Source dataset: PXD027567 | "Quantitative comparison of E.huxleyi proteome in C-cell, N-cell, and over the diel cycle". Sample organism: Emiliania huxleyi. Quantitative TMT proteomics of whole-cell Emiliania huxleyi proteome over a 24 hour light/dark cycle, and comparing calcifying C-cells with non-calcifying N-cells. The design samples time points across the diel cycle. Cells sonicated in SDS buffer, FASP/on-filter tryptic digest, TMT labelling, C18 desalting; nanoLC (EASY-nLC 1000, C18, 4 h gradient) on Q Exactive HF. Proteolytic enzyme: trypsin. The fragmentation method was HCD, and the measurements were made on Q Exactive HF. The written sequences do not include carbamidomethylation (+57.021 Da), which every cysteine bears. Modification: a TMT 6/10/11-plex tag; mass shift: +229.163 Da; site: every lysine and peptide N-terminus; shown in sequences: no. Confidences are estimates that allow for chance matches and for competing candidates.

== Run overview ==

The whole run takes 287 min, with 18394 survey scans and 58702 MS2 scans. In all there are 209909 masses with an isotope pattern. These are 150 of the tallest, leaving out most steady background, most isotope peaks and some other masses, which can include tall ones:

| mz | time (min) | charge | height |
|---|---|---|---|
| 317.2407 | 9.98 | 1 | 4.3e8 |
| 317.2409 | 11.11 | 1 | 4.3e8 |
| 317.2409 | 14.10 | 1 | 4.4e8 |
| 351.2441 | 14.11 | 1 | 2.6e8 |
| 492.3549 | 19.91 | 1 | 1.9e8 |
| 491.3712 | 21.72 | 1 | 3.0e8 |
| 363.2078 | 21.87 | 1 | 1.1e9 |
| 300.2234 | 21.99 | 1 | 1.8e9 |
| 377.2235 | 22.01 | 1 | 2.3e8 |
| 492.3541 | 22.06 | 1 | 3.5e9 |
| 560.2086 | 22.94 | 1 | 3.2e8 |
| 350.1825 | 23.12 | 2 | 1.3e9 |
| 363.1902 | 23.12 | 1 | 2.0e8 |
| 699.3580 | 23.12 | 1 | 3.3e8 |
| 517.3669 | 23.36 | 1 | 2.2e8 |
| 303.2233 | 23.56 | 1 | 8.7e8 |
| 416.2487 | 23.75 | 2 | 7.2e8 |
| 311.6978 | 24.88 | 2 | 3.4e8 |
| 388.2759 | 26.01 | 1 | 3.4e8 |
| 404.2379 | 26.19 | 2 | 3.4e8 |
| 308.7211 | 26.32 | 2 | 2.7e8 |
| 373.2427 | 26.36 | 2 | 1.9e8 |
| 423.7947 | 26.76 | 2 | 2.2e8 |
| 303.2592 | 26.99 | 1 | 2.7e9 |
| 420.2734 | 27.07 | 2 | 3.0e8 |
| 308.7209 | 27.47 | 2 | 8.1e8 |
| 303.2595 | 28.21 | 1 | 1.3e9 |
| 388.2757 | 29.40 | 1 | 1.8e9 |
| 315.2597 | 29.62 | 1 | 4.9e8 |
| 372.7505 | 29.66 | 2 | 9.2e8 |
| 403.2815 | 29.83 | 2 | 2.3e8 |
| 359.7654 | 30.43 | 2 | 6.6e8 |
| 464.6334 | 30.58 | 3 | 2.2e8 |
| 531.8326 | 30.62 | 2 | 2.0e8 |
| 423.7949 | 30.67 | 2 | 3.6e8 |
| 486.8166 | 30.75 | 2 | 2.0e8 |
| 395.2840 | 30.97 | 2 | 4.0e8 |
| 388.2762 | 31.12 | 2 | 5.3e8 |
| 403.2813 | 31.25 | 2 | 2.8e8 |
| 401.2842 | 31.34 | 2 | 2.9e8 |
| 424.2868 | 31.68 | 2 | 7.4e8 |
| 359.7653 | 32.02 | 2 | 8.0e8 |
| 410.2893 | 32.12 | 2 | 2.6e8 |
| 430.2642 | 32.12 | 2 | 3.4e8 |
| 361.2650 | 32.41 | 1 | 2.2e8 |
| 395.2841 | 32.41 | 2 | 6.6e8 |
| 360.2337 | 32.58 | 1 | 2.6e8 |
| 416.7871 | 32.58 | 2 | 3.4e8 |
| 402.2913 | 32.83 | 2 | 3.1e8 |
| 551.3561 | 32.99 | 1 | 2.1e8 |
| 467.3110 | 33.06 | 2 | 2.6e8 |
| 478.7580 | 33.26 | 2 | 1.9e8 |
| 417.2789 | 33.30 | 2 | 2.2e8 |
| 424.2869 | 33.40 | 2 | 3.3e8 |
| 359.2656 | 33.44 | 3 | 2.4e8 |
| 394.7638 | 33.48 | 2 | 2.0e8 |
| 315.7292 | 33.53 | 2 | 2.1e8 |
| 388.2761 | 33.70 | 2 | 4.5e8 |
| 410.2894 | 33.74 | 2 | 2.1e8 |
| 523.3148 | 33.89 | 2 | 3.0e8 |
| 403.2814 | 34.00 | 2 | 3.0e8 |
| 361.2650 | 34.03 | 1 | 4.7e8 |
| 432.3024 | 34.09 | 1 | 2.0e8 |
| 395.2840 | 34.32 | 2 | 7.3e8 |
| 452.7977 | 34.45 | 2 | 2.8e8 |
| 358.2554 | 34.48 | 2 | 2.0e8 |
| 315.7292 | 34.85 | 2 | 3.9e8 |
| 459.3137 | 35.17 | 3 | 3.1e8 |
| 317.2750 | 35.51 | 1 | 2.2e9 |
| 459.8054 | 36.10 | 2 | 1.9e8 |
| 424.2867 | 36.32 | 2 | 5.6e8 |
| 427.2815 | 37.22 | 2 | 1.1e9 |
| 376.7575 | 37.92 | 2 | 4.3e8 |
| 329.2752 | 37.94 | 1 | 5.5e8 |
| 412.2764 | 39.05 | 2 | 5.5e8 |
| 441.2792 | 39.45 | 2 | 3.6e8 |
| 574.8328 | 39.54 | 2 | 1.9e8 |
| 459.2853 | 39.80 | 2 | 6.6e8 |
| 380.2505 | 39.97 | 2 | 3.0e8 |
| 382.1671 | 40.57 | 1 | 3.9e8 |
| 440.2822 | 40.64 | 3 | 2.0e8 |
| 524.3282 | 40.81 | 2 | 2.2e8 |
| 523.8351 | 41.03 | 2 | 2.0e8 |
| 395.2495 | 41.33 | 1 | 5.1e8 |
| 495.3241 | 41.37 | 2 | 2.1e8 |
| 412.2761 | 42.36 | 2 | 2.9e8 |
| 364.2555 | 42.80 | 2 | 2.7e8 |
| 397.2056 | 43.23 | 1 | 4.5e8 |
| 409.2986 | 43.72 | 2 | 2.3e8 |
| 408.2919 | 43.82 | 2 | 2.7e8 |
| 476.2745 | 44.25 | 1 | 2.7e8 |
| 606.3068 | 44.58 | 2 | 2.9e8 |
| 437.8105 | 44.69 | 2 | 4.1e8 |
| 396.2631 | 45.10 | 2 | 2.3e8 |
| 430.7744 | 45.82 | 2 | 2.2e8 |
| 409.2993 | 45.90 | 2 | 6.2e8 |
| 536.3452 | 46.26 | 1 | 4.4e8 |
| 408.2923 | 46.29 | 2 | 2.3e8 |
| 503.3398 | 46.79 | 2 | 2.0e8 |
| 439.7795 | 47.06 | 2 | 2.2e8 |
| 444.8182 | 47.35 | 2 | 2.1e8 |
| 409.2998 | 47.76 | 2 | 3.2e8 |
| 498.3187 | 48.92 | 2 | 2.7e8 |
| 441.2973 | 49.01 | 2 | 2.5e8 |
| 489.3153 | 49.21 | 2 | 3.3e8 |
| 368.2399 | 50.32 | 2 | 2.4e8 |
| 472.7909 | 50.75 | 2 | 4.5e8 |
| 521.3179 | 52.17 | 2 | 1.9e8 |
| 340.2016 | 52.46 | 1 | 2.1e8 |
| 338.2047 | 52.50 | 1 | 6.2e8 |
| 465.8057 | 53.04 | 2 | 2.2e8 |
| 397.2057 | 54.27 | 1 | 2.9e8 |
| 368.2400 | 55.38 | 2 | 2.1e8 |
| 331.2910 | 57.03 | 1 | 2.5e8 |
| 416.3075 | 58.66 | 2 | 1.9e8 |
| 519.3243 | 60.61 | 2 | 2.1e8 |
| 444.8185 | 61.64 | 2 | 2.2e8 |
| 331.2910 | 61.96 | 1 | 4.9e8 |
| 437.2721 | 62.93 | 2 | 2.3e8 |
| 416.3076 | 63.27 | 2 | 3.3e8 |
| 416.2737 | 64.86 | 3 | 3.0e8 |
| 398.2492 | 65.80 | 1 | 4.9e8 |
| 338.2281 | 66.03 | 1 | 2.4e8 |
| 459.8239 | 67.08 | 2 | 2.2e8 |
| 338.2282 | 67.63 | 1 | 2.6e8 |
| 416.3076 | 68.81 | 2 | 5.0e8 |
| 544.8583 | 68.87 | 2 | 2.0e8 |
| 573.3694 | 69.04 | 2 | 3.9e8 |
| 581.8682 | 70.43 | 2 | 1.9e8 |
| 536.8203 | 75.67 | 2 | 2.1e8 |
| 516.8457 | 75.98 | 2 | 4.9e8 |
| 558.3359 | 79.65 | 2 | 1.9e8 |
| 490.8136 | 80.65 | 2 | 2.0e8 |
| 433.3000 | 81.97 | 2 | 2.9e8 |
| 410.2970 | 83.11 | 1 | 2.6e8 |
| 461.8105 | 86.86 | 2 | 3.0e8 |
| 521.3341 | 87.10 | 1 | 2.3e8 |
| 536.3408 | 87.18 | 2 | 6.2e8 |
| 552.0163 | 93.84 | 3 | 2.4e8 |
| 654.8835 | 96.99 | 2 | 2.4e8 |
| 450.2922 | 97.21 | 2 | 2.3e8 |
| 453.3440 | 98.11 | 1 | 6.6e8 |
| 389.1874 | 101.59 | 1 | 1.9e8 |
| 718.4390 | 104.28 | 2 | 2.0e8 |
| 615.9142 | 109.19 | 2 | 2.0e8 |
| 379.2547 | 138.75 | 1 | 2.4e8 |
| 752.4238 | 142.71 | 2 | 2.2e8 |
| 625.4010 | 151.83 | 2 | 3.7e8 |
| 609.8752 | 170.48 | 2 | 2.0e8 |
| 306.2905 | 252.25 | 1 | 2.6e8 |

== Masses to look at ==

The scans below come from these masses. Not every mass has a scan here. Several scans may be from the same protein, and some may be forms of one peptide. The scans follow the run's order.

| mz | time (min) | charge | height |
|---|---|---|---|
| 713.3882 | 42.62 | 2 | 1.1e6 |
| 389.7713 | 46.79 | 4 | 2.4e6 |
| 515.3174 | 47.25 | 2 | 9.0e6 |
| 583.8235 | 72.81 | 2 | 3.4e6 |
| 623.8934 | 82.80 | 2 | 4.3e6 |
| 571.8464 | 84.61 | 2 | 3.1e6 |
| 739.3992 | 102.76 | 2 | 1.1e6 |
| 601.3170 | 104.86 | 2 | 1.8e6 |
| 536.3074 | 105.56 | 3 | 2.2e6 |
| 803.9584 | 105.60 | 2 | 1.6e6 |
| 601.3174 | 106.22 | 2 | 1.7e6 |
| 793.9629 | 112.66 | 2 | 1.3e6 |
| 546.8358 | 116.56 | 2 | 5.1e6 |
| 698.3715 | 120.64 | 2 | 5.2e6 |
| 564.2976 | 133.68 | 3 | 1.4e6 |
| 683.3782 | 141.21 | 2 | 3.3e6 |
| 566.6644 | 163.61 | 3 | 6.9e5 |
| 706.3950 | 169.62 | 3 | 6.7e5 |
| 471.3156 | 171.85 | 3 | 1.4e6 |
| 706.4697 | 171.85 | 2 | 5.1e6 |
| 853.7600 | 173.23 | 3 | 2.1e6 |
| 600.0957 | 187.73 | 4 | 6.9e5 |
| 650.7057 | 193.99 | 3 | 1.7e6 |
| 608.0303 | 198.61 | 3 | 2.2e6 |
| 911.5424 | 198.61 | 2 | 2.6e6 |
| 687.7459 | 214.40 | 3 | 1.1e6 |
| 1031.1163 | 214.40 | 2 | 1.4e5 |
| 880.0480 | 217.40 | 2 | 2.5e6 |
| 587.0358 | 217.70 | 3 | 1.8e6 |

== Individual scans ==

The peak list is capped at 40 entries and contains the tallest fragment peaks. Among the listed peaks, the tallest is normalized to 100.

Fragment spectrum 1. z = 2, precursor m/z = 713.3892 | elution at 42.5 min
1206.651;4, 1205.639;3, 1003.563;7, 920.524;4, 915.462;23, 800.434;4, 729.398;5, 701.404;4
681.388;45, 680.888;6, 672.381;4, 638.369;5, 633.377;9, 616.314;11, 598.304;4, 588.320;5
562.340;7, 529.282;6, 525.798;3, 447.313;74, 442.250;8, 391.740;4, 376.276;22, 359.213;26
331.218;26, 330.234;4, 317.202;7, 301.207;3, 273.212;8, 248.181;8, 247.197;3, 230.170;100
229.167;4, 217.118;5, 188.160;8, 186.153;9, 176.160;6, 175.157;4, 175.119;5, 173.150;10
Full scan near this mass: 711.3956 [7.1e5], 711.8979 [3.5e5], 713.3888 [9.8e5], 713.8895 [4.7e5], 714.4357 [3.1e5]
Fragment matches: y1 +K (376.276) | y2 +A (447.313) | y3 +D (562.340) | y4 +A (633.377) | y7 +SSI (920.524) | b1 +E (359.213) | y8-CH4SO (1003.563) | b2-CH4SO (442.250) | b3-CH4SO (529.282) | b4-CH4SO (616.314) | b5-CH4SO (729.398) | b6-CH4SO (800.434) | b7-CH4SO (915.462) | a1 (331.218) | prec-CH4SO++ (681.388) | tag ion (230.170)
Assignment: EM[+15.9949]SSIADAK, near certain

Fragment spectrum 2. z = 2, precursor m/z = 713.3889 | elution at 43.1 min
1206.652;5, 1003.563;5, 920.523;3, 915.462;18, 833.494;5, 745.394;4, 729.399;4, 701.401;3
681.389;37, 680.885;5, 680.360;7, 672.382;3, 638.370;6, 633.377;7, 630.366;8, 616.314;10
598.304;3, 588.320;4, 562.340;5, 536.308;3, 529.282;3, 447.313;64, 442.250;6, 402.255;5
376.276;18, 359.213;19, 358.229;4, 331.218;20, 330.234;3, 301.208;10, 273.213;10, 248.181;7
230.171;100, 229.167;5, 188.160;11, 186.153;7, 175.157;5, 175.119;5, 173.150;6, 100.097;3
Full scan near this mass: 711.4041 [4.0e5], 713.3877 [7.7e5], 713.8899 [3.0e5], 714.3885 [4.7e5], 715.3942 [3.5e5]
Same precursor as scan 1. The peaks in common include scan 1's b1, y1, y2, y3, y4 and y7.
Fragment matches: y1 +K (376.276) | y2 +A (447.313) | y3 +D (562.340) | y4 +A (633.377) | y6 +SI (833.494) | y7 +S (920.523) | b1 +E (359.213) | y8-CH4SO (1003.563) | b2-CH4SO (442.250) | b3-CH4SO (529.282) | b4-CH4SO (616.314) | b5-CH4SO (729.399) | b7-CH4SO (915.462) | a1 (331.218) | prec-CH4SO++ (681.389) | tag ion (230.171)
Assignment: EM[+15.9949]SSIADAK, near certain

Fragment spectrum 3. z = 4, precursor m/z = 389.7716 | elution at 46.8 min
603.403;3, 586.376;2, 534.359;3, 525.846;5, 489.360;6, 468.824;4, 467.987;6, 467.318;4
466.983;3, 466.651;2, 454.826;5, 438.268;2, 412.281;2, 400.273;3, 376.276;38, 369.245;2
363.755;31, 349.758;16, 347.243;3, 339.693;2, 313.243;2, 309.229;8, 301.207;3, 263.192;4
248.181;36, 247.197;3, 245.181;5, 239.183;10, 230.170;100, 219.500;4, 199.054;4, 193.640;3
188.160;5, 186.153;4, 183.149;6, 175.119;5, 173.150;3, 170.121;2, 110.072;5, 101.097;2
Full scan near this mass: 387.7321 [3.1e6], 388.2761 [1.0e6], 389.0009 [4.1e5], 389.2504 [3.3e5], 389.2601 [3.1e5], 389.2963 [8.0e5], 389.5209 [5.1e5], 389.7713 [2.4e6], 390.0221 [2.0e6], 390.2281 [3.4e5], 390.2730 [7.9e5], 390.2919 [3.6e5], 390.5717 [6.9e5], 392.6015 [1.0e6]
Fragment matches: y1 +K (376.276) | y2 +I (489.360) | y2++ (245.181) | y3 +N (603.403) | b1++ +R (193.640) | b5++ (534.359) | y3-NH3 (586.376) | b2-NH3++ (363.755) | b3-NH3++ (412.281) | b4-NH3++ (468.824) | b5-NH3++ (525.846) | PINI internal (438.268) | tag ion (230.170)
Assignment: RKPINIK, likely

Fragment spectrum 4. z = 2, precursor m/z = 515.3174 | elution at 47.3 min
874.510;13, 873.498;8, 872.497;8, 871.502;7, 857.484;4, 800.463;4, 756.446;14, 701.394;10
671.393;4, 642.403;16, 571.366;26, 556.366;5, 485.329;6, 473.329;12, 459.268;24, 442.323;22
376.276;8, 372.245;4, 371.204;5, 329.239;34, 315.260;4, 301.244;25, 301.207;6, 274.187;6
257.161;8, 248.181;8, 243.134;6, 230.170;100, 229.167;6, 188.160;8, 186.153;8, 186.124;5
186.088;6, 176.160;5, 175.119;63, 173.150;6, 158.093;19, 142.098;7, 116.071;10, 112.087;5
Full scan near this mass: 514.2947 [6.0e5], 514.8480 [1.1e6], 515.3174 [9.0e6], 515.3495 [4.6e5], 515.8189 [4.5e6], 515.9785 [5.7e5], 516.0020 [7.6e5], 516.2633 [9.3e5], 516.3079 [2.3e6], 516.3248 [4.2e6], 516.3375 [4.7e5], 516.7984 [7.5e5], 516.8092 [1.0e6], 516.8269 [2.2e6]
Fragment matches: y1 +R (175.119) | y2 +V (274.187) | y4 +AN (459.268) | y6 +IE (701.394) | b1 +V (329.239) | b2 +I (442.323) | b3 +E (571.366) | b4 +A (642.403) | b5 +N (756.446) | y1-NH3 (158.093) | y2-NH3 (257.161) | y3-NH3 (371.204) | a1 (301.244) | AN internal (186.088) | IE internal (243.134) | Imm-R-NH3 (112.087) | tag ion (230.170)
Assignment: VIEANVR, near certain

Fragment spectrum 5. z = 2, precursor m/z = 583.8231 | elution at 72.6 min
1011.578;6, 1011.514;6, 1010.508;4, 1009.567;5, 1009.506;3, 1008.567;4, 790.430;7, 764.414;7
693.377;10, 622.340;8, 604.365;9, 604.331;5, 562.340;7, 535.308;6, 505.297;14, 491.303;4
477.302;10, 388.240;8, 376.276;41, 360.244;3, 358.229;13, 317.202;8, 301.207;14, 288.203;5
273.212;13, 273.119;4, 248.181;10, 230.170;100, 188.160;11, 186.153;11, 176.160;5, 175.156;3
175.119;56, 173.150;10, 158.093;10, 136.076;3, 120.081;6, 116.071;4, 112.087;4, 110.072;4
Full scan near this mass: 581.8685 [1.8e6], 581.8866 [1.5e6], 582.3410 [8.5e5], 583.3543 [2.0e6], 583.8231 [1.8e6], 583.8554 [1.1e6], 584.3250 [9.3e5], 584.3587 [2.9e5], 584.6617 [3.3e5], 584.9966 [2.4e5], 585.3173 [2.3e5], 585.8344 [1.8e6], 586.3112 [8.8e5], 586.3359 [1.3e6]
Fragment matches: y1 +R (175.119) | b1 +S (317.202) | b2 +A (388.240) | b3 +F (535.308) | b4 +S (622.340) | b5 +A (693.377) | b6 +A (764.414) | y1-NH3 (158.093) | y2-NH3 (273.119) | b4-H2O (604.331) | a2 (360.244) | Imm-R-NH3 (112.087) | Imm-F (120.081) | tag ion (230.170)
Assignment: SAFSAAIDR, near certain

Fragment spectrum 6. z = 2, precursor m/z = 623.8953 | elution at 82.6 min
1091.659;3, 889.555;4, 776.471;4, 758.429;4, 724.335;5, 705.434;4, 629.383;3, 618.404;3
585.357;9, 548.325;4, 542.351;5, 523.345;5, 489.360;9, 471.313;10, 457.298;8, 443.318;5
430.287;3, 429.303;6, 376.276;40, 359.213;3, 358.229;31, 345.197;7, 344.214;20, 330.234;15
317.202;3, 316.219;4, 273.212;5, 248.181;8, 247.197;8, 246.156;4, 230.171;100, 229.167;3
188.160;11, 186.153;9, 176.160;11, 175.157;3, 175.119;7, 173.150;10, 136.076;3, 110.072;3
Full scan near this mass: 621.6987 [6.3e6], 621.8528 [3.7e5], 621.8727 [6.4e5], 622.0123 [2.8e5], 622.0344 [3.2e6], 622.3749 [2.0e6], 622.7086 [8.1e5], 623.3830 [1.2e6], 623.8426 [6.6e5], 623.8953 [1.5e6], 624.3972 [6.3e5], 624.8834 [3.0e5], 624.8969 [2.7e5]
Fragment matches: y1 +K (376.276) | y2 +L (489.360) | y3 +E (618.404) | y4 +S (705.434) | y5 +A (776.471) | y6 +I (889.555) | b1 +Q (358.229) | b2 +I (471.313) | b3 +A (542.351) | b4 +S (629.383) | b5 +E (758.429) | y4-H2O++ (344.214) | a1 (330.234) | a2 (443.318) | tag ion (230.171)
Assignment: QIASELK, near certain

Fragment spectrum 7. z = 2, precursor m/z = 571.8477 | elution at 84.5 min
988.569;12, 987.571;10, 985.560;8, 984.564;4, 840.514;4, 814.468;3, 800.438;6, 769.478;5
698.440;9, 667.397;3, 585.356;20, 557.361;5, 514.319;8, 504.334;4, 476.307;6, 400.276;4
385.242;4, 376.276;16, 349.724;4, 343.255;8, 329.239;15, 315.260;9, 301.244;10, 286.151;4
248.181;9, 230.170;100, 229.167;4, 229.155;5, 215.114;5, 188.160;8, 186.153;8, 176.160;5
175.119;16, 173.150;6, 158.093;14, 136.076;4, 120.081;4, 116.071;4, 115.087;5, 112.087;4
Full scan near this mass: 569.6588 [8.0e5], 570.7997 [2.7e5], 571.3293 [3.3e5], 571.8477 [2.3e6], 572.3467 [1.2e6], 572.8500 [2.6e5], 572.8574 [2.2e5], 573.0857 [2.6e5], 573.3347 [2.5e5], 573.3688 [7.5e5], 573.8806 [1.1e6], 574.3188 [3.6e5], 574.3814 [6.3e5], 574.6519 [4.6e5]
Fragment matches: y1 +R (175.119) | y9 (800.438) | b1 +L (343.255) | b2 +G (400.276) | b3 +N (514.319) | b4 +A (585.356) | b5 +L (698.440) | b6 +A (769.478) | b7 +A (840.514) | y1-NH3 (158.093) | y2-NH3 (215.114) | y3-NH3 (286.151) | a1 (315.260) | a4 (557.361) | Imm-R-NH3 (112.087) | tag ion (230.170)
Assignment: LGNALAAAGR, near certain

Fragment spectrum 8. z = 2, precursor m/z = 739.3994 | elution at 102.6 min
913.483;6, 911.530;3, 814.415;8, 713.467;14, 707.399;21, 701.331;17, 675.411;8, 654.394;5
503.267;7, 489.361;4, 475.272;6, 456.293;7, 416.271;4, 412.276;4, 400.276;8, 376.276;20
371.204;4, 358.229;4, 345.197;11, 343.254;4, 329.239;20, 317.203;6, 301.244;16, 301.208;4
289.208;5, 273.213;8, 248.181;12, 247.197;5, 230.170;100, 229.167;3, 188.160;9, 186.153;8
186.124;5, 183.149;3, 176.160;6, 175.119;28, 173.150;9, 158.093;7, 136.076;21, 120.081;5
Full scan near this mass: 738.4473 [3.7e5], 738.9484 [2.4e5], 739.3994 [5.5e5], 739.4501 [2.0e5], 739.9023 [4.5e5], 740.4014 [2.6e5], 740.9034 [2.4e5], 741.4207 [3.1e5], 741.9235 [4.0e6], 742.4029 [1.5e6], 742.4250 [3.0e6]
Fragment matches: y1 +R (175.119) | y6 (713.467) | b1 +S (317.203) | b3 +GE (503.267) | y1-NH3 (158.093) | y3-NH3 (371.204) | y8-CH4SO (911.530) | b5-CH4SO (701.331) | b6-CH4SO (814.415) | b7-CH4SO (913.483) | a1 (289.208) | a3 (475.272) | prec-CH4SO++ (707.399) | tag ion (230.170)
Assignment: SGEM[+15.9949]DLVINVR, very likely

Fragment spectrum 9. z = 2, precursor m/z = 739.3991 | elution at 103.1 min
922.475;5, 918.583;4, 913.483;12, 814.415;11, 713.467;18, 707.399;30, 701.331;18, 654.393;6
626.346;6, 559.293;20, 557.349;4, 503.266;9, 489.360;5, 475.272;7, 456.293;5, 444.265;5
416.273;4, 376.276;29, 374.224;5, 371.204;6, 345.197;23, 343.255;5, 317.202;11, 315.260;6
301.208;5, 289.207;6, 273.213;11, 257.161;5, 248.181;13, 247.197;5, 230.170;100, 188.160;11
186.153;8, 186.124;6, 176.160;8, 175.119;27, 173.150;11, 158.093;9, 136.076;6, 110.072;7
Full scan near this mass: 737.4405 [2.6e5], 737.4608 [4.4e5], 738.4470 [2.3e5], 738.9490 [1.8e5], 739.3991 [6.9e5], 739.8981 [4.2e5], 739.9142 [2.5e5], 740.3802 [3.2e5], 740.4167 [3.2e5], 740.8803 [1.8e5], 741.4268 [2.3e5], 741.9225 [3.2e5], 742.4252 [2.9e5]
The same precursor as scan 8. The peaks in common include scan 8's b1, b3, y1 and y6.
Fragment matches: y1 +R (175.119) | y6 (713.467) | b1 +S (317.202) | b2 +G (374.224) | b3 +E (503.266) | y1-NH3 (158.093) | y2-NH3 (257.161) | y3-NH3 (371.204) | b5-CH4SO (701.331) | b6-CH4SO (814.415) | b7-CH4SO (913.483) | a1 (289.207) | a3 (475.272) | prec-CH4SO++ (707.399) | tag ion (230.170)
Assignment: SGEM[+15.9949]DLVINVR, near certain

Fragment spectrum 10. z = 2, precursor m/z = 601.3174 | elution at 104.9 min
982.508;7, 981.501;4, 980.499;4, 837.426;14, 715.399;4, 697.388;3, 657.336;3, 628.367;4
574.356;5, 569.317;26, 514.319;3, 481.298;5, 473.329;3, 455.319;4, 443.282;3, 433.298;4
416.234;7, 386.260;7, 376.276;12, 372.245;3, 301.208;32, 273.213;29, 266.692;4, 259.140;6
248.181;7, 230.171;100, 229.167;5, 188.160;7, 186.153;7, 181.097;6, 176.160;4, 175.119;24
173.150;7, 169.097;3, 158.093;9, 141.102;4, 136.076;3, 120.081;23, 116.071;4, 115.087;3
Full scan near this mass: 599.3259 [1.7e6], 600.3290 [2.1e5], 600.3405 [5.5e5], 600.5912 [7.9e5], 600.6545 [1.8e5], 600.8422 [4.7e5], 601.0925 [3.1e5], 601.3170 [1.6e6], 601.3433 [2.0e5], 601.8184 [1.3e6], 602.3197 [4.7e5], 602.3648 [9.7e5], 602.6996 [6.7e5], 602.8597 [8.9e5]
Fragment matches: y1 +R (175.119) | y5 (657.336) | b1 +A (301.208) | y1-NH3 (158.093) | y2-NH3 (259.140) | y7-CH4SO (837.426) | b3-CH4SO (481.298) | b4-CH4SO (628.367) | b5-CH4SO (715.399) | a1 (273.213) | prec-CH4SO++ (569.317) | Imm-F (120.081) | tag ion (230.171)
Assignment: APM[+15.9949]FSFTR, very likely

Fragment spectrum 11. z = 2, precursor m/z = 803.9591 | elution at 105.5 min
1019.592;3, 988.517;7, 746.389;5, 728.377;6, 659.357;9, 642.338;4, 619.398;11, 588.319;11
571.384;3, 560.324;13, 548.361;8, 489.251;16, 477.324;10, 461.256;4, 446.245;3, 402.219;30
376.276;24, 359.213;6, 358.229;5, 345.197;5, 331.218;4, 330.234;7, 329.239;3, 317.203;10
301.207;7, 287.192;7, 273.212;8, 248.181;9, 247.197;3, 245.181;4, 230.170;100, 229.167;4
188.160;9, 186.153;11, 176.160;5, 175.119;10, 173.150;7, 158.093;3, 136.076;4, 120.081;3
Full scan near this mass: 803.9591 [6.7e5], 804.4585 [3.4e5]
Fragment matches: y1 +K (376.276) | y2 +T (477.324) | y3 +A (548.361) | y4 +A (619.398) | y8 (1019.592) | b1 +G (287.192) | b2 +D (402.219) | b3 +S (489.251) | b4 +V (588.319) | b5 +A (659.357) | b6 +S (746.389) | b8 +IE (988.517) | b6-H2O (728.377) | a3 (461.256) | a4 (560.324) | tag ion (230.170)
Assignment: GDSVASIEAATK, near certain

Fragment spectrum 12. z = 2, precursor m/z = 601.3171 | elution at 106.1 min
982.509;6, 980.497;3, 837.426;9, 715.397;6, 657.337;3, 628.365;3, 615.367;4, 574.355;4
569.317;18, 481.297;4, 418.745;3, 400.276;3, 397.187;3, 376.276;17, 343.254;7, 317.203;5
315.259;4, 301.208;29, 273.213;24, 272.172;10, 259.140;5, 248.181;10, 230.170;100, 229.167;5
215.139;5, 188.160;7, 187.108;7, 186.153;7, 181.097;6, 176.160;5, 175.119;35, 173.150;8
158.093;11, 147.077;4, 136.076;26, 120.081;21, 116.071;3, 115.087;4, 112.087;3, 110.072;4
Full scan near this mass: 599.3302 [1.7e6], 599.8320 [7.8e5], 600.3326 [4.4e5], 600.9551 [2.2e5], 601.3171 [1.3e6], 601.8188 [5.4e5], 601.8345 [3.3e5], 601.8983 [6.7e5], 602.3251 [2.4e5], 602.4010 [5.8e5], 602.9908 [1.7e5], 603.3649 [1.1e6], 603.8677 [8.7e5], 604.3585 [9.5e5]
The same precursor as scan 10. Recurring here: scan 10's b1, y1 and y5.
Fragment matches: y1 +R (175.119) | y5 (657.337) | b1 +A (301.208) | y1-NH3 (158.093) | y2-NH3 (259.140) | y7-CH4SO (837.426) | b3-CH4SO (481.297) | b4-CH4SO (628.365) | b5-CH4SO (715.397) | a1 (273.213) | prec-CH4SO++ (569.317) | Imm-R-NH3 (112.087) | Imm-F (120.081) | tag ion (230.170)
Assignment: APM[+15.9949]FSFTR, very likely

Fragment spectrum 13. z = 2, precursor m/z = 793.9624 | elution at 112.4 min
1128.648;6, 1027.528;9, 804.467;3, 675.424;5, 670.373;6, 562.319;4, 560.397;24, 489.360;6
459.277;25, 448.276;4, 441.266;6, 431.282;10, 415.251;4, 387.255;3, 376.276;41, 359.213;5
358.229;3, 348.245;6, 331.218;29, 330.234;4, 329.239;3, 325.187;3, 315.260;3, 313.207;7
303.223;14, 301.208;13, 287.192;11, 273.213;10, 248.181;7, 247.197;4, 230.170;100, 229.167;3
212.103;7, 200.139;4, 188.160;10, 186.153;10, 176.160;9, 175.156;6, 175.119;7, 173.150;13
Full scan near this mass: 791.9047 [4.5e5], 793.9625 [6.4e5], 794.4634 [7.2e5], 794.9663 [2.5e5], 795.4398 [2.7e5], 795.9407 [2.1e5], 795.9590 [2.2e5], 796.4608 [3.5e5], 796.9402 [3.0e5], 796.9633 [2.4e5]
Fragment matches: y1 +K (376.276) | y2 +I (489.360) | y3 +A (560.397) | y4 +D (675.424) | y5 +E (804.467) | y8 +PNI (1128.648) | b1 +T (331.218) | b2 +Q (459.277) | b4 +PN (670.373) | b7 +IED (1027.528) | b2-H2O (441.266) | a1 (303.223) | a2 (431.282) | PN internal (212.103) | PNI internal (325.187) | tag ion (230.170)
Assignment: TQPNIEDAIK, near certain

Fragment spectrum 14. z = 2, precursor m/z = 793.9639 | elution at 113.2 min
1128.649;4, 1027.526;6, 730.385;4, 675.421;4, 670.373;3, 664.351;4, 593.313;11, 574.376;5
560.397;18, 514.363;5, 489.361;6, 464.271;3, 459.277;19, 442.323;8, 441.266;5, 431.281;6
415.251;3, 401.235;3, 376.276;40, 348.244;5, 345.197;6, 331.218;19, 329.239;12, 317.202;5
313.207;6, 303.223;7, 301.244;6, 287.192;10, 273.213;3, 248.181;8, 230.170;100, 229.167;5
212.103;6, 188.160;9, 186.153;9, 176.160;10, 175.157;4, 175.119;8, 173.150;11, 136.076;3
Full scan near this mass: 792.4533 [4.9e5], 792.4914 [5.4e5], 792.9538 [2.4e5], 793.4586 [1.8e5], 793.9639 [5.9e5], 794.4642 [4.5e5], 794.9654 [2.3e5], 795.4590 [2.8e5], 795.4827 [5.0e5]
The same precursor as scan 13. Recurring here: scan 13's b2, b4, b7, y1, y2, y3, y4 and y8.
Fragment matches: y1 +K (376.276) | y2 +I (489.361) | y3 +A (560.397) | y4 +D (675.421) | y8 (1128.649) | b1 +T (331.218) | b2 +Q (459.277) | b4 +PN (670.373) | b7 +IED (1027.526) | b2-H2O (441.266) | a1 (303.223) | a2 (431.281) | tag ion (230.170)
Assignment: TQPNIEDAIK, near certain

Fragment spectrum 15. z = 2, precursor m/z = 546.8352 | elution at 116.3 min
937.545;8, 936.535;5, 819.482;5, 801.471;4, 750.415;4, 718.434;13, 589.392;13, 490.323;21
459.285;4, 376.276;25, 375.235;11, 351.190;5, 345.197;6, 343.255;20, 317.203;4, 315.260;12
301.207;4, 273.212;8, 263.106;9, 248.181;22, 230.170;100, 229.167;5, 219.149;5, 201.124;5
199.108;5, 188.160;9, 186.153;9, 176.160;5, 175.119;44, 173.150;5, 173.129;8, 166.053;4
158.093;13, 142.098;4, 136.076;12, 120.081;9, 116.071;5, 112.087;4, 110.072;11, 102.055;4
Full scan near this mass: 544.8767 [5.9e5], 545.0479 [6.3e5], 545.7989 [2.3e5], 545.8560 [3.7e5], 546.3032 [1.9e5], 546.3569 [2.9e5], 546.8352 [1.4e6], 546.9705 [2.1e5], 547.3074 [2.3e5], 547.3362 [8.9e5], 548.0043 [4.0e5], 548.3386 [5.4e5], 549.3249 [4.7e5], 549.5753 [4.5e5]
Fragment matches: y1 +R (175.119) | y3 +TV (375.235) | y6 +FVE (750.415) | b1 +L (343.255) | b2 +F (490.323) | b3 +V (589.392) | b4 +E (718.434) | b5 +T (819.482) | y1-NH3 (158.093) | b5-H2O (801.471) | a1 (315.260) | Imm-E (102.055) | Imm-R-NH3 (112.087) | Imm-F (120.081) | tag ion (230.170)
Assignment: LFVETVR, near certain

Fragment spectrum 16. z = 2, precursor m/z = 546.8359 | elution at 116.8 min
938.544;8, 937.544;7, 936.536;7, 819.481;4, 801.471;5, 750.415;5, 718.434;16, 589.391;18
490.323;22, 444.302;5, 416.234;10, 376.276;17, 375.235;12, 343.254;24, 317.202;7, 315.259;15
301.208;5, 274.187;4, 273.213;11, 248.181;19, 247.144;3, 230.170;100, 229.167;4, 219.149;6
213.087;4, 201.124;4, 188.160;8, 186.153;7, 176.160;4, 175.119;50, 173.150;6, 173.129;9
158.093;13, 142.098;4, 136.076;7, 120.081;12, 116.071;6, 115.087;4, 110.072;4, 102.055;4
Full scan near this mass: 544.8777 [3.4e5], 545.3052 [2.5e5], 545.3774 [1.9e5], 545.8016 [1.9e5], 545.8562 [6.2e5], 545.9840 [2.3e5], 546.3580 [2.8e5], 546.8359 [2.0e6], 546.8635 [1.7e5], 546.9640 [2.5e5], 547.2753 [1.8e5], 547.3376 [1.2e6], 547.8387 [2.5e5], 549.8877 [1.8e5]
The same precursor as scan 15. The peaks in common include that scan's b1, b2, b3, b4, b5, y1, y3 and y6.
Fragment matches: y1 +R (175.119) | y2 +V (274.187) | y3 +T (375.235) | y6 +FVE (750.415) | b1 +L (343.254) | b2 +F (490.323) | b3 +V (589.391) | b4 +E (718.434) | b5 +T (819.481) | y1-NH3 (158.093) | b5-H2O (801.471) | a1 (315.259) | TV-CO internal (173.129) | TV internal (201.124) | FV-CO internal (219.149) | FV internal (247.144) | Imm-E (102.055) | Imm-F (120.081) | tag ion (230.170)
Assignment: LFVETVR, near certain

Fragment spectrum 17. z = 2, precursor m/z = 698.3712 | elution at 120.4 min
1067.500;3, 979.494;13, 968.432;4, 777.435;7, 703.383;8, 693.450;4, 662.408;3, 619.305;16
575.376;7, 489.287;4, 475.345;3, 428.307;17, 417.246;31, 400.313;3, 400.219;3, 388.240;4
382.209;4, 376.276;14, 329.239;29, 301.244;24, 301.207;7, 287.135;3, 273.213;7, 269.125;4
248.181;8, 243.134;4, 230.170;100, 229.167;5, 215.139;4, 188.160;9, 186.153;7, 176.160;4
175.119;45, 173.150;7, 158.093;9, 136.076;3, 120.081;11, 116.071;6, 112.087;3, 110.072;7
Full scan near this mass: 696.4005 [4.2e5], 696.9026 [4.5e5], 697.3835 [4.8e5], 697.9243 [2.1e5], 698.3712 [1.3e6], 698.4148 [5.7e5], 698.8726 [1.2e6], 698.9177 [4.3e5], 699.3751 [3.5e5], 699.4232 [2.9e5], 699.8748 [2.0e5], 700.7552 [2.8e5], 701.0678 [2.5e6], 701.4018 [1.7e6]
Fragment matches: y1 +R (175.119) | y3 +LE (417.246) | y5 +SD (619.305) | y8 +FSD (968.432) | y9 +V (1067.500) | b1 +V (329.239) | b2 +V (428.307) | b3 +F (575.376) | b4 +S (662.408) | b5 +D (777.435) | b7 +SD (979.494) | y1-NH3 (158.093) | y2-NH3 (287.135) | y3-NH3 (400.219) | a1 (301.244) | a2 (400.313) | LE-CO internal (215.139) | LE internal (243.134) | Imm-R-NH3 (112.087) | Imm-F (120.081) | tag ion (230.170)
Assignment: VVFSDSDLER, near certain

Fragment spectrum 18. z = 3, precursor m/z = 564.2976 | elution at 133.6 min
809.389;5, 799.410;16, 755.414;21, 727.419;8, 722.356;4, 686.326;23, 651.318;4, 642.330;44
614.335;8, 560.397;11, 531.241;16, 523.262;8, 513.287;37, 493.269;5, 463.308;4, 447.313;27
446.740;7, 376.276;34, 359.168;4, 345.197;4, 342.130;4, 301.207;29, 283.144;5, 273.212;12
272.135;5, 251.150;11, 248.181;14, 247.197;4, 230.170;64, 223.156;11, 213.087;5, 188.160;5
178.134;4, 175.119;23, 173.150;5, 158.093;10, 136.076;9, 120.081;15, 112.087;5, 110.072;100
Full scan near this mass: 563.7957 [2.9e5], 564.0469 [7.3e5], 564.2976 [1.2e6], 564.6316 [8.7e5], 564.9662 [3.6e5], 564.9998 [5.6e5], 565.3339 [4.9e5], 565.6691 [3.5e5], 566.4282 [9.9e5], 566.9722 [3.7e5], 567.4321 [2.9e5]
Fragment matches: y1 +R (175.119) | y4 +FSN (523.262) | y5 +Y (686.326) | y6 +L (799.410) | b1 +A (301.207) | b3 +PD (513.287) | b4 +E (642.330) | b5 +L (755.414) | b6++ +H (446.740) | y1-NH3 (158.093) | y2-NH3 (272.135) | y3-NH3 (359.168) | a1 (273.212) | a4 (614.335) | a5 (727.419) | PD internal (213.087) | LH-CO internal (223.156) | LH internal (251.150) | PDE internal (342.130) | Imm-H (110.072) | Imm-R-NH3 (112.087) | Imm-F (120.081) | Imm-Y (136.076) | tag ion (230.170)
Assignment: APDELHLYFSNR, near certain

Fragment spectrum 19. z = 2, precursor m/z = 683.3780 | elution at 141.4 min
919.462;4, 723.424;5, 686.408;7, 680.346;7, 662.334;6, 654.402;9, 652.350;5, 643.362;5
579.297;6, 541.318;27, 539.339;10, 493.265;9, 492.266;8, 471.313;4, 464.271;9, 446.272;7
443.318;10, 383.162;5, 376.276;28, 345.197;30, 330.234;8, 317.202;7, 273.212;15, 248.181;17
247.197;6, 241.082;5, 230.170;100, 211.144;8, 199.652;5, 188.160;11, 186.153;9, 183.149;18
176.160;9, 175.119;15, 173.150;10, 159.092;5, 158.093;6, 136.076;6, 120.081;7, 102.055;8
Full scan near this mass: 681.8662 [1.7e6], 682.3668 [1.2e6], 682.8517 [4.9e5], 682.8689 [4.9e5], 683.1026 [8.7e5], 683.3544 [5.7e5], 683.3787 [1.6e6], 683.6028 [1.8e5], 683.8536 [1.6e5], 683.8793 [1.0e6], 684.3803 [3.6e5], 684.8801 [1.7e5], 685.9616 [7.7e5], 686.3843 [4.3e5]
Fragment matches: y1 +K (376.276) | y2 +Y (539.339) | y3 +F (686.408) | b1 +D (345.197) | b2 +F (492.266) | b3 +S (579.297) | b4 +T (680.346) | b4-H2O (662.334) | a1 (317.202) | a2 (464.271) | a4 (652.350) | Imm-F (120.081) | Imm-Y (136.076) | tag ion (230.170)
Assignment: DFSTFYK, near certain

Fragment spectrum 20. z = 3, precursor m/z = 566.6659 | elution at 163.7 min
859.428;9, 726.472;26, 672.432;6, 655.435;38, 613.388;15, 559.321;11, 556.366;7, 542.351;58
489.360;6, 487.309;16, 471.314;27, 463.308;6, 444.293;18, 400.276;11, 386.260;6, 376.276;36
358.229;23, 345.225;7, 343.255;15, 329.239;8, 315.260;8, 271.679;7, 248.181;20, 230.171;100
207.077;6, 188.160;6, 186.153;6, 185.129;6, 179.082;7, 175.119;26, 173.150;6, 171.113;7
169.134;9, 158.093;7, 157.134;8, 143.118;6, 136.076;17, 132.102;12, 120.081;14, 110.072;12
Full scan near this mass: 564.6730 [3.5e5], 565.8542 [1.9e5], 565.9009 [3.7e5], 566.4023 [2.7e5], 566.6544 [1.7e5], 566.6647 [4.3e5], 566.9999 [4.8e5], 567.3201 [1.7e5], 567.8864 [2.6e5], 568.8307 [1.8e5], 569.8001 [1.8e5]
Fragment matches: y1 +R (175.119) | y3 +AV (345.225) | y4 +V (444.293) | y5 +D (559.321) | y9 (859.428) | b1 +Q (358.229) | b2 +I (471.314) | b3 +A (542.351) | b4 +I (655.435) | b5 +A (726.472) | y1-NH3 (158.093) | tag ion (230.171)
Assignment: QIAIALGGADDVAVR, near certain

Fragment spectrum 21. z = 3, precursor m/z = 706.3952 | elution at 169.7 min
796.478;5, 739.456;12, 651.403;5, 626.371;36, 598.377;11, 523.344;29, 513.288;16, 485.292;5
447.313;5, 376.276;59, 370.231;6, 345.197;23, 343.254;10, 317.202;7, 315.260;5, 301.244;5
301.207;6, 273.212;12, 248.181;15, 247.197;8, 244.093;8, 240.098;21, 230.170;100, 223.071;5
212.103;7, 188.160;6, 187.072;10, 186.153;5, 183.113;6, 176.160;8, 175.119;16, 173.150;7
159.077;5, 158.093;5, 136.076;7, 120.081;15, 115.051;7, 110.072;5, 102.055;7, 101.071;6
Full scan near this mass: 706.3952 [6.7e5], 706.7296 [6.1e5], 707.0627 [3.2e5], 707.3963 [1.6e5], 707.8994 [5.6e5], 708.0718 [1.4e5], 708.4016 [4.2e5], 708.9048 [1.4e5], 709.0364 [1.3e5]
Fragment matches: y1 +K (376.276) | y2 +F (523.344) | y3 +Q (651.403) | b1 +D (345.197) | b3 +PA (513.288) | b4 +L (626.371) | b5 +L (739.456) | b6 +G (796.478) | a1 (317.202) | a3 (485.292) | a4 (598.377) | GGE internal (244.093) | Imm-Q (101.071) | Imm-E (102.055) | Imm-F (120.081) | tag ion (230.170)
Assignment: DPALLGGEQVEQQFK, near certain

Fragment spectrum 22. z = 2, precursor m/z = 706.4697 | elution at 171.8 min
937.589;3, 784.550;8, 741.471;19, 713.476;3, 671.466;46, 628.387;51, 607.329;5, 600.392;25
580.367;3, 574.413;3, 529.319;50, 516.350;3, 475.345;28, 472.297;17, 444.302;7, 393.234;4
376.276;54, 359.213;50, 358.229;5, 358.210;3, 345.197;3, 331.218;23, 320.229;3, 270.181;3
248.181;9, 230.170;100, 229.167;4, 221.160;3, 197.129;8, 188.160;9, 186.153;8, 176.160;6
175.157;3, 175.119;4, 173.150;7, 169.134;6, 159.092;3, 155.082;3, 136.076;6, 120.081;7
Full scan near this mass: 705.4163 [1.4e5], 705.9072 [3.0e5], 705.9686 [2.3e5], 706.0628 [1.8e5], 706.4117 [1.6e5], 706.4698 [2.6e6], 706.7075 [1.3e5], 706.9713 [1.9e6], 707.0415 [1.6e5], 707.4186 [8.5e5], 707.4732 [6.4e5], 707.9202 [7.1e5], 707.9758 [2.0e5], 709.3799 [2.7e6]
Fragment matches: y1 +K (376.276) | y2 +V (475.345) | y3 +V (574.413) | y4 +P (671.466) | y5 +L (784.550) | b1 +E (359.213) | b2 +L (472.297) | b3 +G (529.319) | b4 +V (628.387) | b5 +L (741.471) | b7 +PV (937.589) | a1 (331.218) | a2 (444.302) | a4 (600.392) | a5 (713.476) | PV-CO internal (169.134) | PV internal (197.129) | LGV internal (270.181) | tag ion (230.170)
Assignment: ELGVLPVVK, near certain

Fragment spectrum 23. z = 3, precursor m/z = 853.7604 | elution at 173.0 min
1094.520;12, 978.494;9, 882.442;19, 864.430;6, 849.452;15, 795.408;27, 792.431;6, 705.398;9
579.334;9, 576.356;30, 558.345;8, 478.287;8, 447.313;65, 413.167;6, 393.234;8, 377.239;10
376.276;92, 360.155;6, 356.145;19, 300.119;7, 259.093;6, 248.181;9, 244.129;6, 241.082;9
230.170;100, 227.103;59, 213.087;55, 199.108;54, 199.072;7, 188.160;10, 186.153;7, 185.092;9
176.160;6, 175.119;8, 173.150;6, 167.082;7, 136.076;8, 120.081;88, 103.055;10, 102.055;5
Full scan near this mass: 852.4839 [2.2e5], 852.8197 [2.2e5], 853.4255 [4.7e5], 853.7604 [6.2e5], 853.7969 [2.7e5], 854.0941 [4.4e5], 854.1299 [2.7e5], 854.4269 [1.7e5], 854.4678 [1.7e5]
Fragment matches: y1 +K (376.276) | y2 +A (447.313) | y3 +E (576.356) | y4 +E (705.398) | y5 +S (792.431) | y6 +G (849.452) | y7 +E (978.494) | b1 +F (377.239) | b2 +T (478.287) | b3 +T (579.334) | b5 +TD (795.408) | b6 +S (882.442) | b8 +PD (1094.520) | y3-H2O (558.345) | b6-H2O (864.430) | SP-H2O internal (167.082) | SP internal (185.092) | PE-CO internal (199.108) | PD internal (213.087) | PE internal (227.103) | EE-H2O internal (241.082) | EE internal (259.093) | DSP internal (300.119) | PEE internal (356.145) | PDF internal (360.155) | PEEG internal (413.167) | Imm-E (102.055) | Imm-F (120.081) | tag ion (230.170)
Assignment: FTTTDSPDFLPEEGSEEAK picked at isotope +1, near certain

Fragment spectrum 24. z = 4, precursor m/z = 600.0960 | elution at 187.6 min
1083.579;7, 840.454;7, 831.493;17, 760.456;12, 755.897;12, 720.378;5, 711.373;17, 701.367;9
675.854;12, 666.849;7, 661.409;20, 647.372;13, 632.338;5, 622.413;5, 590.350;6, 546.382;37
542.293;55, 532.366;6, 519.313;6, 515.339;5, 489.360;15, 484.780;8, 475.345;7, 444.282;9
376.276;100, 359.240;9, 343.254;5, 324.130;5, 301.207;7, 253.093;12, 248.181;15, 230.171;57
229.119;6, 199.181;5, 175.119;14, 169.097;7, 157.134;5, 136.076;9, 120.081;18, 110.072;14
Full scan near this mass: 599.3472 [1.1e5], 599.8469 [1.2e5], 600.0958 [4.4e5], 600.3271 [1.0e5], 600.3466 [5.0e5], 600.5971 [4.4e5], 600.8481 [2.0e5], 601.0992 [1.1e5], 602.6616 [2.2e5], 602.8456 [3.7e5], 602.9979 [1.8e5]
Fragment matches: y1 +K (376.276) | y2 +I (489.360) | y3 +G (546.382) | y4 +D (661.409) | b1 +A (301.207) | b3 +FA (519.313) | b4 +A (590.350) | b5 +G (647.372) | b6 +L (760.456) | b7 +A (831.493) | b8++ +H (484.780) | b9 +D (1083.579) | b9++ (542.293) | b13++ (720.378) | b14++ +A (755.897) | b11-H2O++ (632.338) | b12-H2O++ (675.854) | b13-H2O++ (711.373) | ID internal (229.119) | HD internal (253.093) | AHD internal (324.130) | Imm-H (110.072) | Imm-F (120.081) | tag ion (230.171)
Assignment: AFAAGLAHDPTSAALIDGIK, near certain

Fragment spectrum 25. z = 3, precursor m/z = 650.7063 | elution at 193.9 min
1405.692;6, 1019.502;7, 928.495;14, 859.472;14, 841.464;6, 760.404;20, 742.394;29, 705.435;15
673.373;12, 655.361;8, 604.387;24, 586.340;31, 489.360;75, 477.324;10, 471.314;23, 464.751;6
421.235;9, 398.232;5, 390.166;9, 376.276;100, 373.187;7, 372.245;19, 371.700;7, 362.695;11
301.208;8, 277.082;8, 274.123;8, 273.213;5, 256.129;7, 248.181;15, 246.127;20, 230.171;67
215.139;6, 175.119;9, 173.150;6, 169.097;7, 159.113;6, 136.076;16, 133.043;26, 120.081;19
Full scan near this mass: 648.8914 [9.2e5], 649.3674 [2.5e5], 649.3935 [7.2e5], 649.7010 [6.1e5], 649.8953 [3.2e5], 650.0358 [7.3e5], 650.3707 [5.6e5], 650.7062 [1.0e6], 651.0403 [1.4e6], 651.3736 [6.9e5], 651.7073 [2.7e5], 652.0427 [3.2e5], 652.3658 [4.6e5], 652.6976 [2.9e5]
Fragment matches: y1 +K (376.276) | y2 +I (489.360) | y3 +D (604.387) | y4 +T (705.435) | b1 +A (301.208) | b2 +A (372.245) | b3 +V (471.314) | b4 +D (586.340) | b5 +S (673.373) | b6 +S (760.404) | b7 +V (859.472) | b8 +C (1019.502) | b5-H2O (655.361) | b6-H2O (742.394) | b7-H2O (841.464) | a1 (273.213) | LT internal (215.139) | CL-CO internal (246.127) | CL internal (274.123) | Imm-C(cam) (133.043) | tag ion (230.171)
Assignment: AAVDSSVCLLTDIK, near certain

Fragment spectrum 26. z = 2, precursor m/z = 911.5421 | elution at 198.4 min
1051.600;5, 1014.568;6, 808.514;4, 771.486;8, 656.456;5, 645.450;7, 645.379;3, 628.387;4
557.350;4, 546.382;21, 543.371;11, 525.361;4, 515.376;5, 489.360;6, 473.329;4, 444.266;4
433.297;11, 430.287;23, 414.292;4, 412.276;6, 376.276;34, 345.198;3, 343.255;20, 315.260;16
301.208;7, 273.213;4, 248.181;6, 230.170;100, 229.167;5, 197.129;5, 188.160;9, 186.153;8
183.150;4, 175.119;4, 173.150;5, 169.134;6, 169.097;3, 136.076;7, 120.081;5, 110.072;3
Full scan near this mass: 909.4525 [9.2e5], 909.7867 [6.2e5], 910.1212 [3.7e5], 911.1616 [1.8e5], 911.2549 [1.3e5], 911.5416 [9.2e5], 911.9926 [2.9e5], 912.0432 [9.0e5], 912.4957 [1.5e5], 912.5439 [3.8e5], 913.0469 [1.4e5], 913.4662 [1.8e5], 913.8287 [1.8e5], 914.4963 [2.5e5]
Fragment matches: y1 +K (376.276) | y2 +I (489.360) | y3 +G (546.382) | y4 +V (645.450) | y5 +Y (808.514) | y7 +NE (1051.600) | b1 +I (343.255) | b2 +S (430.287) | b3 +L (543.371) | b4 +L (656.456) | b5 +D (771.486) | b7 +NE (1014.568) | b2-H2O (412.276) | b3-H2O (525.361) | a1 (315.260) | a3 (515.376) | Imm-Y (136.076) | tag ion (230.170)
Assignment: ISLLDNEYVGIK, near certain

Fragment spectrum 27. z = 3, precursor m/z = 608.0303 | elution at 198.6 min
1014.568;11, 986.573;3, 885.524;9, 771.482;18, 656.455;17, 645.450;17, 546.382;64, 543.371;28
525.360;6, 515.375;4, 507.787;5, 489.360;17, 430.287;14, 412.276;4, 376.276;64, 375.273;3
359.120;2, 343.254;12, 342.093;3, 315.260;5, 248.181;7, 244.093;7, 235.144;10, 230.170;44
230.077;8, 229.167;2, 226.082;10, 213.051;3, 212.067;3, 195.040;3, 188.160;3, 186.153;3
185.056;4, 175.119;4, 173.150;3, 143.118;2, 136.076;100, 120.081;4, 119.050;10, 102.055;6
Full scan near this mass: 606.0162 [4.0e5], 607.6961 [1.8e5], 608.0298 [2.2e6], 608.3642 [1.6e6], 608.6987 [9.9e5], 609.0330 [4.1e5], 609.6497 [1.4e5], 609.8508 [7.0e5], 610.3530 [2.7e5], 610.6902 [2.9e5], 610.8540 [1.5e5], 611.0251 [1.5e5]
Same neutral mass as scan 26, in a different charge state and at about the same time. Recurring here: that scan's b3, b4, b5, b7, y1, y2, y3 and y4.
Fragment matches: y1 +K (376.276) | y2 +I (489.360) | y3 +G (546.382) | y4 +V (645.450) | b1 +I (343.254) | b2 +S (430.287) | b3 +L (543.371) | b4 +L (656.455) | b5 +D (771.482) | b6 +N (885.524) | b7 +E (1014.568) | b2-H2O (412.276) | b3-H2O (525.360) | a1 (315.260) | a3 (515.375) | a7 (986.573) | NE-H2O internal (226.082) | DN internal (230.077) | NE internal (244.093) | DNE internal (359.120) | Imm-E (102.055) | Imm-Y (136.076) | tag ion (230.170)
Assignment: ISLLDNEYVGIK, near certain

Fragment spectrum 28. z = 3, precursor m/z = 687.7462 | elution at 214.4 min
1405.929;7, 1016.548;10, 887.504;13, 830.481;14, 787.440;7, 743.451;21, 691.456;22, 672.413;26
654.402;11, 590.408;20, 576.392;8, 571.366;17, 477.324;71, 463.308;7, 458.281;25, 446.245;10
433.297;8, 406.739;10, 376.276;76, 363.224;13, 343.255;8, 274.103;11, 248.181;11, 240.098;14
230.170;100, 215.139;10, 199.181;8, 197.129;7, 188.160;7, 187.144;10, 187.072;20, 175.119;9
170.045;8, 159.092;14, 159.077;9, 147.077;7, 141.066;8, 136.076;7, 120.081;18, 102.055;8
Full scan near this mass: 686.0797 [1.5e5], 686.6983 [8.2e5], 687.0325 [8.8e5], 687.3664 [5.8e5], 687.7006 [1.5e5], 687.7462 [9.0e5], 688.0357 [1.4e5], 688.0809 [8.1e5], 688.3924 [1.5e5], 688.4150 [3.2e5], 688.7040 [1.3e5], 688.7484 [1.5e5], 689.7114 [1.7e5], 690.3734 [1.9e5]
Fragment matches: y1 +K (376.276) | y2 +T (477.324) | y3 +L (590.408) | y4 +T (691.456) | b1 +L (343.255) | b2 +D (458.281) | b3 +L (571.366) | b4 +T (672.413) | b5 +A (743.451) | b6 +S (830.481) | b7 +G (887.504) | b8 +E (1016.548) | b4-H2O (654.402) | AS-H2O internal (141.066) | AS internal (159.077) | GE internal (187.072) | LT-CO internal (187.144) | LT-H2O internal (197.129) | LT internal (215.139) | SGE internal (274.103) | Imm-E (102.055) | tag ion (230.170)
Assignment: LDLTASGEQLITLTK, near certain

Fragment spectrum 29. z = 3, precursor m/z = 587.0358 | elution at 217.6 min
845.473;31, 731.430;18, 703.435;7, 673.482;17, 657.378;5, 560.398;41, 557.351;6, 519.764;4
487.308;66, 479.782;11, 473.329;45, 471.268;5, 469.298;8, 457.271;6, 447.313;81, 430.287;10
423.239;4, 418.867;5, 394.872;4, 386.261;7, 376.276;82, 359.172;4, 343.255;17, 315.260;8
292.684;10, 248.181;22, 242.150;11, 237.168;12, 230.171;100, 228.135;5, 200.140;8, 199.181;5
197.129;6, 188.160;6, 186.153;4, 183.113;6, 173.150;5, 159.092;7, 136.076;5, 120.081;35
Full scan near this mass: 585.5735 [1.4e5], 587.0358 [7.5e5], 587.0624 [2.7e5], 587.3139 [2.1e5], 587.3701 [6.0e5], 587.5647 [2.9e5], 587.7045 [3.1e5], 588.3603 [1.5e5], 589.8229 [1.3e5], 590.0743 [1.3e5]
Fragment matches: y1 +K (376.276) | y2 +A (447.313) | y3 +L (560.398) | y4 +L (673.482) | b1 +I (343.255) | b2 +S (430.287) | b3 +G (487.308) | b5 +PF (731.430) | b6 +N (845.473) | b3-H2O (469.298) | a1 (315.260) | a5 (703.435) | NL-CO internal (200.140) | NL internal (228.135) | LQ internal (242.150) | PFN internal (359.172) | Imm-F (120.081) | tag ion (230.171)
Assignment: ISGPFNLQLLAK, near certain

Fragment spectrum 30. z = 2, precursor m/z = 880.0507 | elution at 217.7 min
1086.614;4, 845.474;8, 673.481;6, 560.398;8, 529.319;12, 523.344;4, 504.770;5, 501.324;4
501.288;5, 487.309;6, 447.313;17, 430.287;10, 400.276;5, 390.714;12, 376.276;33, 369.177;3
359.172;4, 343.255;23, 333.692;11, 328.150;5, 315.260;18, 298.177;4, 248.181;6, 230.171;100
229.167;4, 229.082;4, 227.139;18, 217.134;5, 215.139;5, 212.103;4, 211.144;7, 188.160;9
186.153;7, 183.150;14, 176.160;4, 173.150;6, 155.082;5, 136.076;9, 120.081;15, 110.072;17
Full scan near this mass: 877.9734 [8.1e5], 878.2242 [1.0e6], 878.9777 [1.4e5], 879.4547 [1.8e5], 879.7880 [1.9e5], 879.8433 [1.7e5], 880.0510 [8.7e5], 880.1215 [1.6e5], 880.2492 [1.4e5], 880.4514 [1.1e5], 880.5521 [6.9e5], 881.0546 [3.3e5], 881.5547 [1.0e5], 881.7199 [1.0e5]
The same neutral mass as scan 29, at another charge and at about the same time. The peaks in common include that scan's b1, b2, b3, b6, y1, y2, y3 and y4.
Fragment matches: y1 +K (376.276) | y2 +A (447.313) | y3 +L (560.398) | y4 +L (673.481) | b1 +I (343.255) | b2 +S (430.287) | b3 +G (487.309) | b6 +PFN (845.474) | b8 +LQ (1086.614) | a1 (315.260) | PFN internal (359.172) | Imm-F (120.081) | tag ion (230.171)
Assignment: ISGPFNLQLLAK, near certain

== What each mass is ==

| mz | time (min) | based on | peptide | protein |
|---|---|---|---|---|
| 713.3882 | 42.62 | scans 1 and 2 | EM[+15.9949]SSIADAK | CPS1 |
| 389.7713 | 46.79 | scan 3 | RKPINIK (uncertain) | CPS1, if the peptide is right |
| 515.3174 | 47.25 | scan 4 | VIEANVR | CPS1 |
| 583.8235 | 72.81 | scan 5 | SAFSAAIDR | Uncharacterized protein (A0A7S3WF91) |
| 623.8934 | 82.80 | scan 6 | QIASELK | CPS1 |
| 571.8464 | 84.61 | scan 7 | LGNALAAAGR | Uncharacterized protein (A0A7S3WF91) |
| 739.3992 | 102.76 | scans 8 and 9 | SGEM[+15.9949]DLVINVR | CPS1 |
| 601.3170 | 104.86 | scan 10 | APM[+15.9949]FSFTR | CPS1 |
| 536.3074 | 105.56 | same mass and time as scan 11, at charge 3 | GDSVASIEAATK | CPS1 |
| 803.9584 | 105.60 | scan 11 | GDSVASIEAATK | CPS1 |
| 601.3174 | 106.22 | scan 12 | APM[+15.9949]FSFTR | CPS1 |
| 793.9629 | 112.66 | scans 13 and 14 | TQPNIEDAIK | CPS1 |
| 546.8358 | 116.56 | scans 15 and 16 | LFVETVR | CPS1 |
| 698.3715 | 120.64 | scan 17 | VVFSDSDLER | CPS1 |
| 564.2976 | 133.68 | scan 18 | APDELHLYFSNR | Uncharacterized protein (A0A7S3WF91) |
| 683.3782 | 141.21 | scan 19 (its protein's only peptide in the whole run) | DFSTFYK | Uncharacterized protein (R1EKI5) (rests on one peptide) |
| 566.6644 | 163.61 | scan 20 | QIAIALGGADDVAVR | CPS1 |
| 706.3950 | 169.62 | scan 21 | DPALLGGEQVEQQFK | SAM domain-containing protein (R1ENU4) |
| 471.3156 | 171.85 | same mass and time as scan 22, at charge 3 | ELGVLPVVK | CPS1 |
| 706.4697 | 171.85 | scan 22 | ELGVLPVVK | CPS1 |
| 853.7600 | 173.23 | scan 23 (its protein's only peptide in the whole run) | FTTTDSPDFLPEEGSEEAK picked at isotope +1 | Uncharacterized protein (R1EKI5) (rests on one peptide) |
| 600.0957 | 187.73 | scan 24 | AFAAGLAHDPTSAALIDGIK | Uncharacterized protein (A0A7S3WF91) |
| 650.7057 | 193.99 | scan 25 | AAVDSSVCLLTDIK | CPS1 |
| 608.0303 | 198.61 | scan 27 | ISLLDNEYVGIK | CPS1 |
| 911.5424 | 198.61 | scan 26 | ISLLDNEYVGIK | CPS1 |
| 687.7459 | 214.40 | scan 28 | LDLTASGEQLITLTK | SAM domain-containing protein (R1ENU4) |
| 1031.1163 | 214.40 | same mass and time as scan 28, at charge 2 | LDLTASGEQLITLTK | SAM domain-containing protein (R1ENU4) |
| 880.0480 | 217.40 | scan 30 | ISGPFNLQLLAK | CPS1 |
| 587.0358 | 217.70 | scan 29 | ISGPFNLQLLAK | CPS1 |

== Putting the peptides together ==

- Scans 1, 2, 4, 6, 8, 9, 10, 11, 12, 13, 14, 15, 16, 17, 20, 22, 25, 26, 27, 29 and 30: 14 peptides of Carbamoyl phosphate synthetase (CPS1, R1EDI0). These scans cover residues 907-918, 962-976, 981-989, 1165-1173, 1212-1221, 1288-1294, 1302-1320, 1326-1332, 1377-1396, 1519-1539 and 1557-1570 of its 1595 residues. Scan 3 may belong here too.
- Scans 5, 7, 18 and 24: 4 peptides of Uncharacterized protein (EHUX00137_LOCUS20594, A0A7S3WF91). These scans cover residues 52-72, 106-115 and 122-141 of its 175 residues.
- Scans 19 and 23: 2 peptides of Uncharacterized protein (EHUX00137_LOCUS19133, R1EKI5). These scans cover residues 78-96 and 253-259 of its 265 residues.
- Scans 21 and 28: 2 peptides of SAM domain-containing protein (EMIHUDRAFT_444262, R1ENU4). These scans cover residues 363-377 and 397-411 of its 597 residues.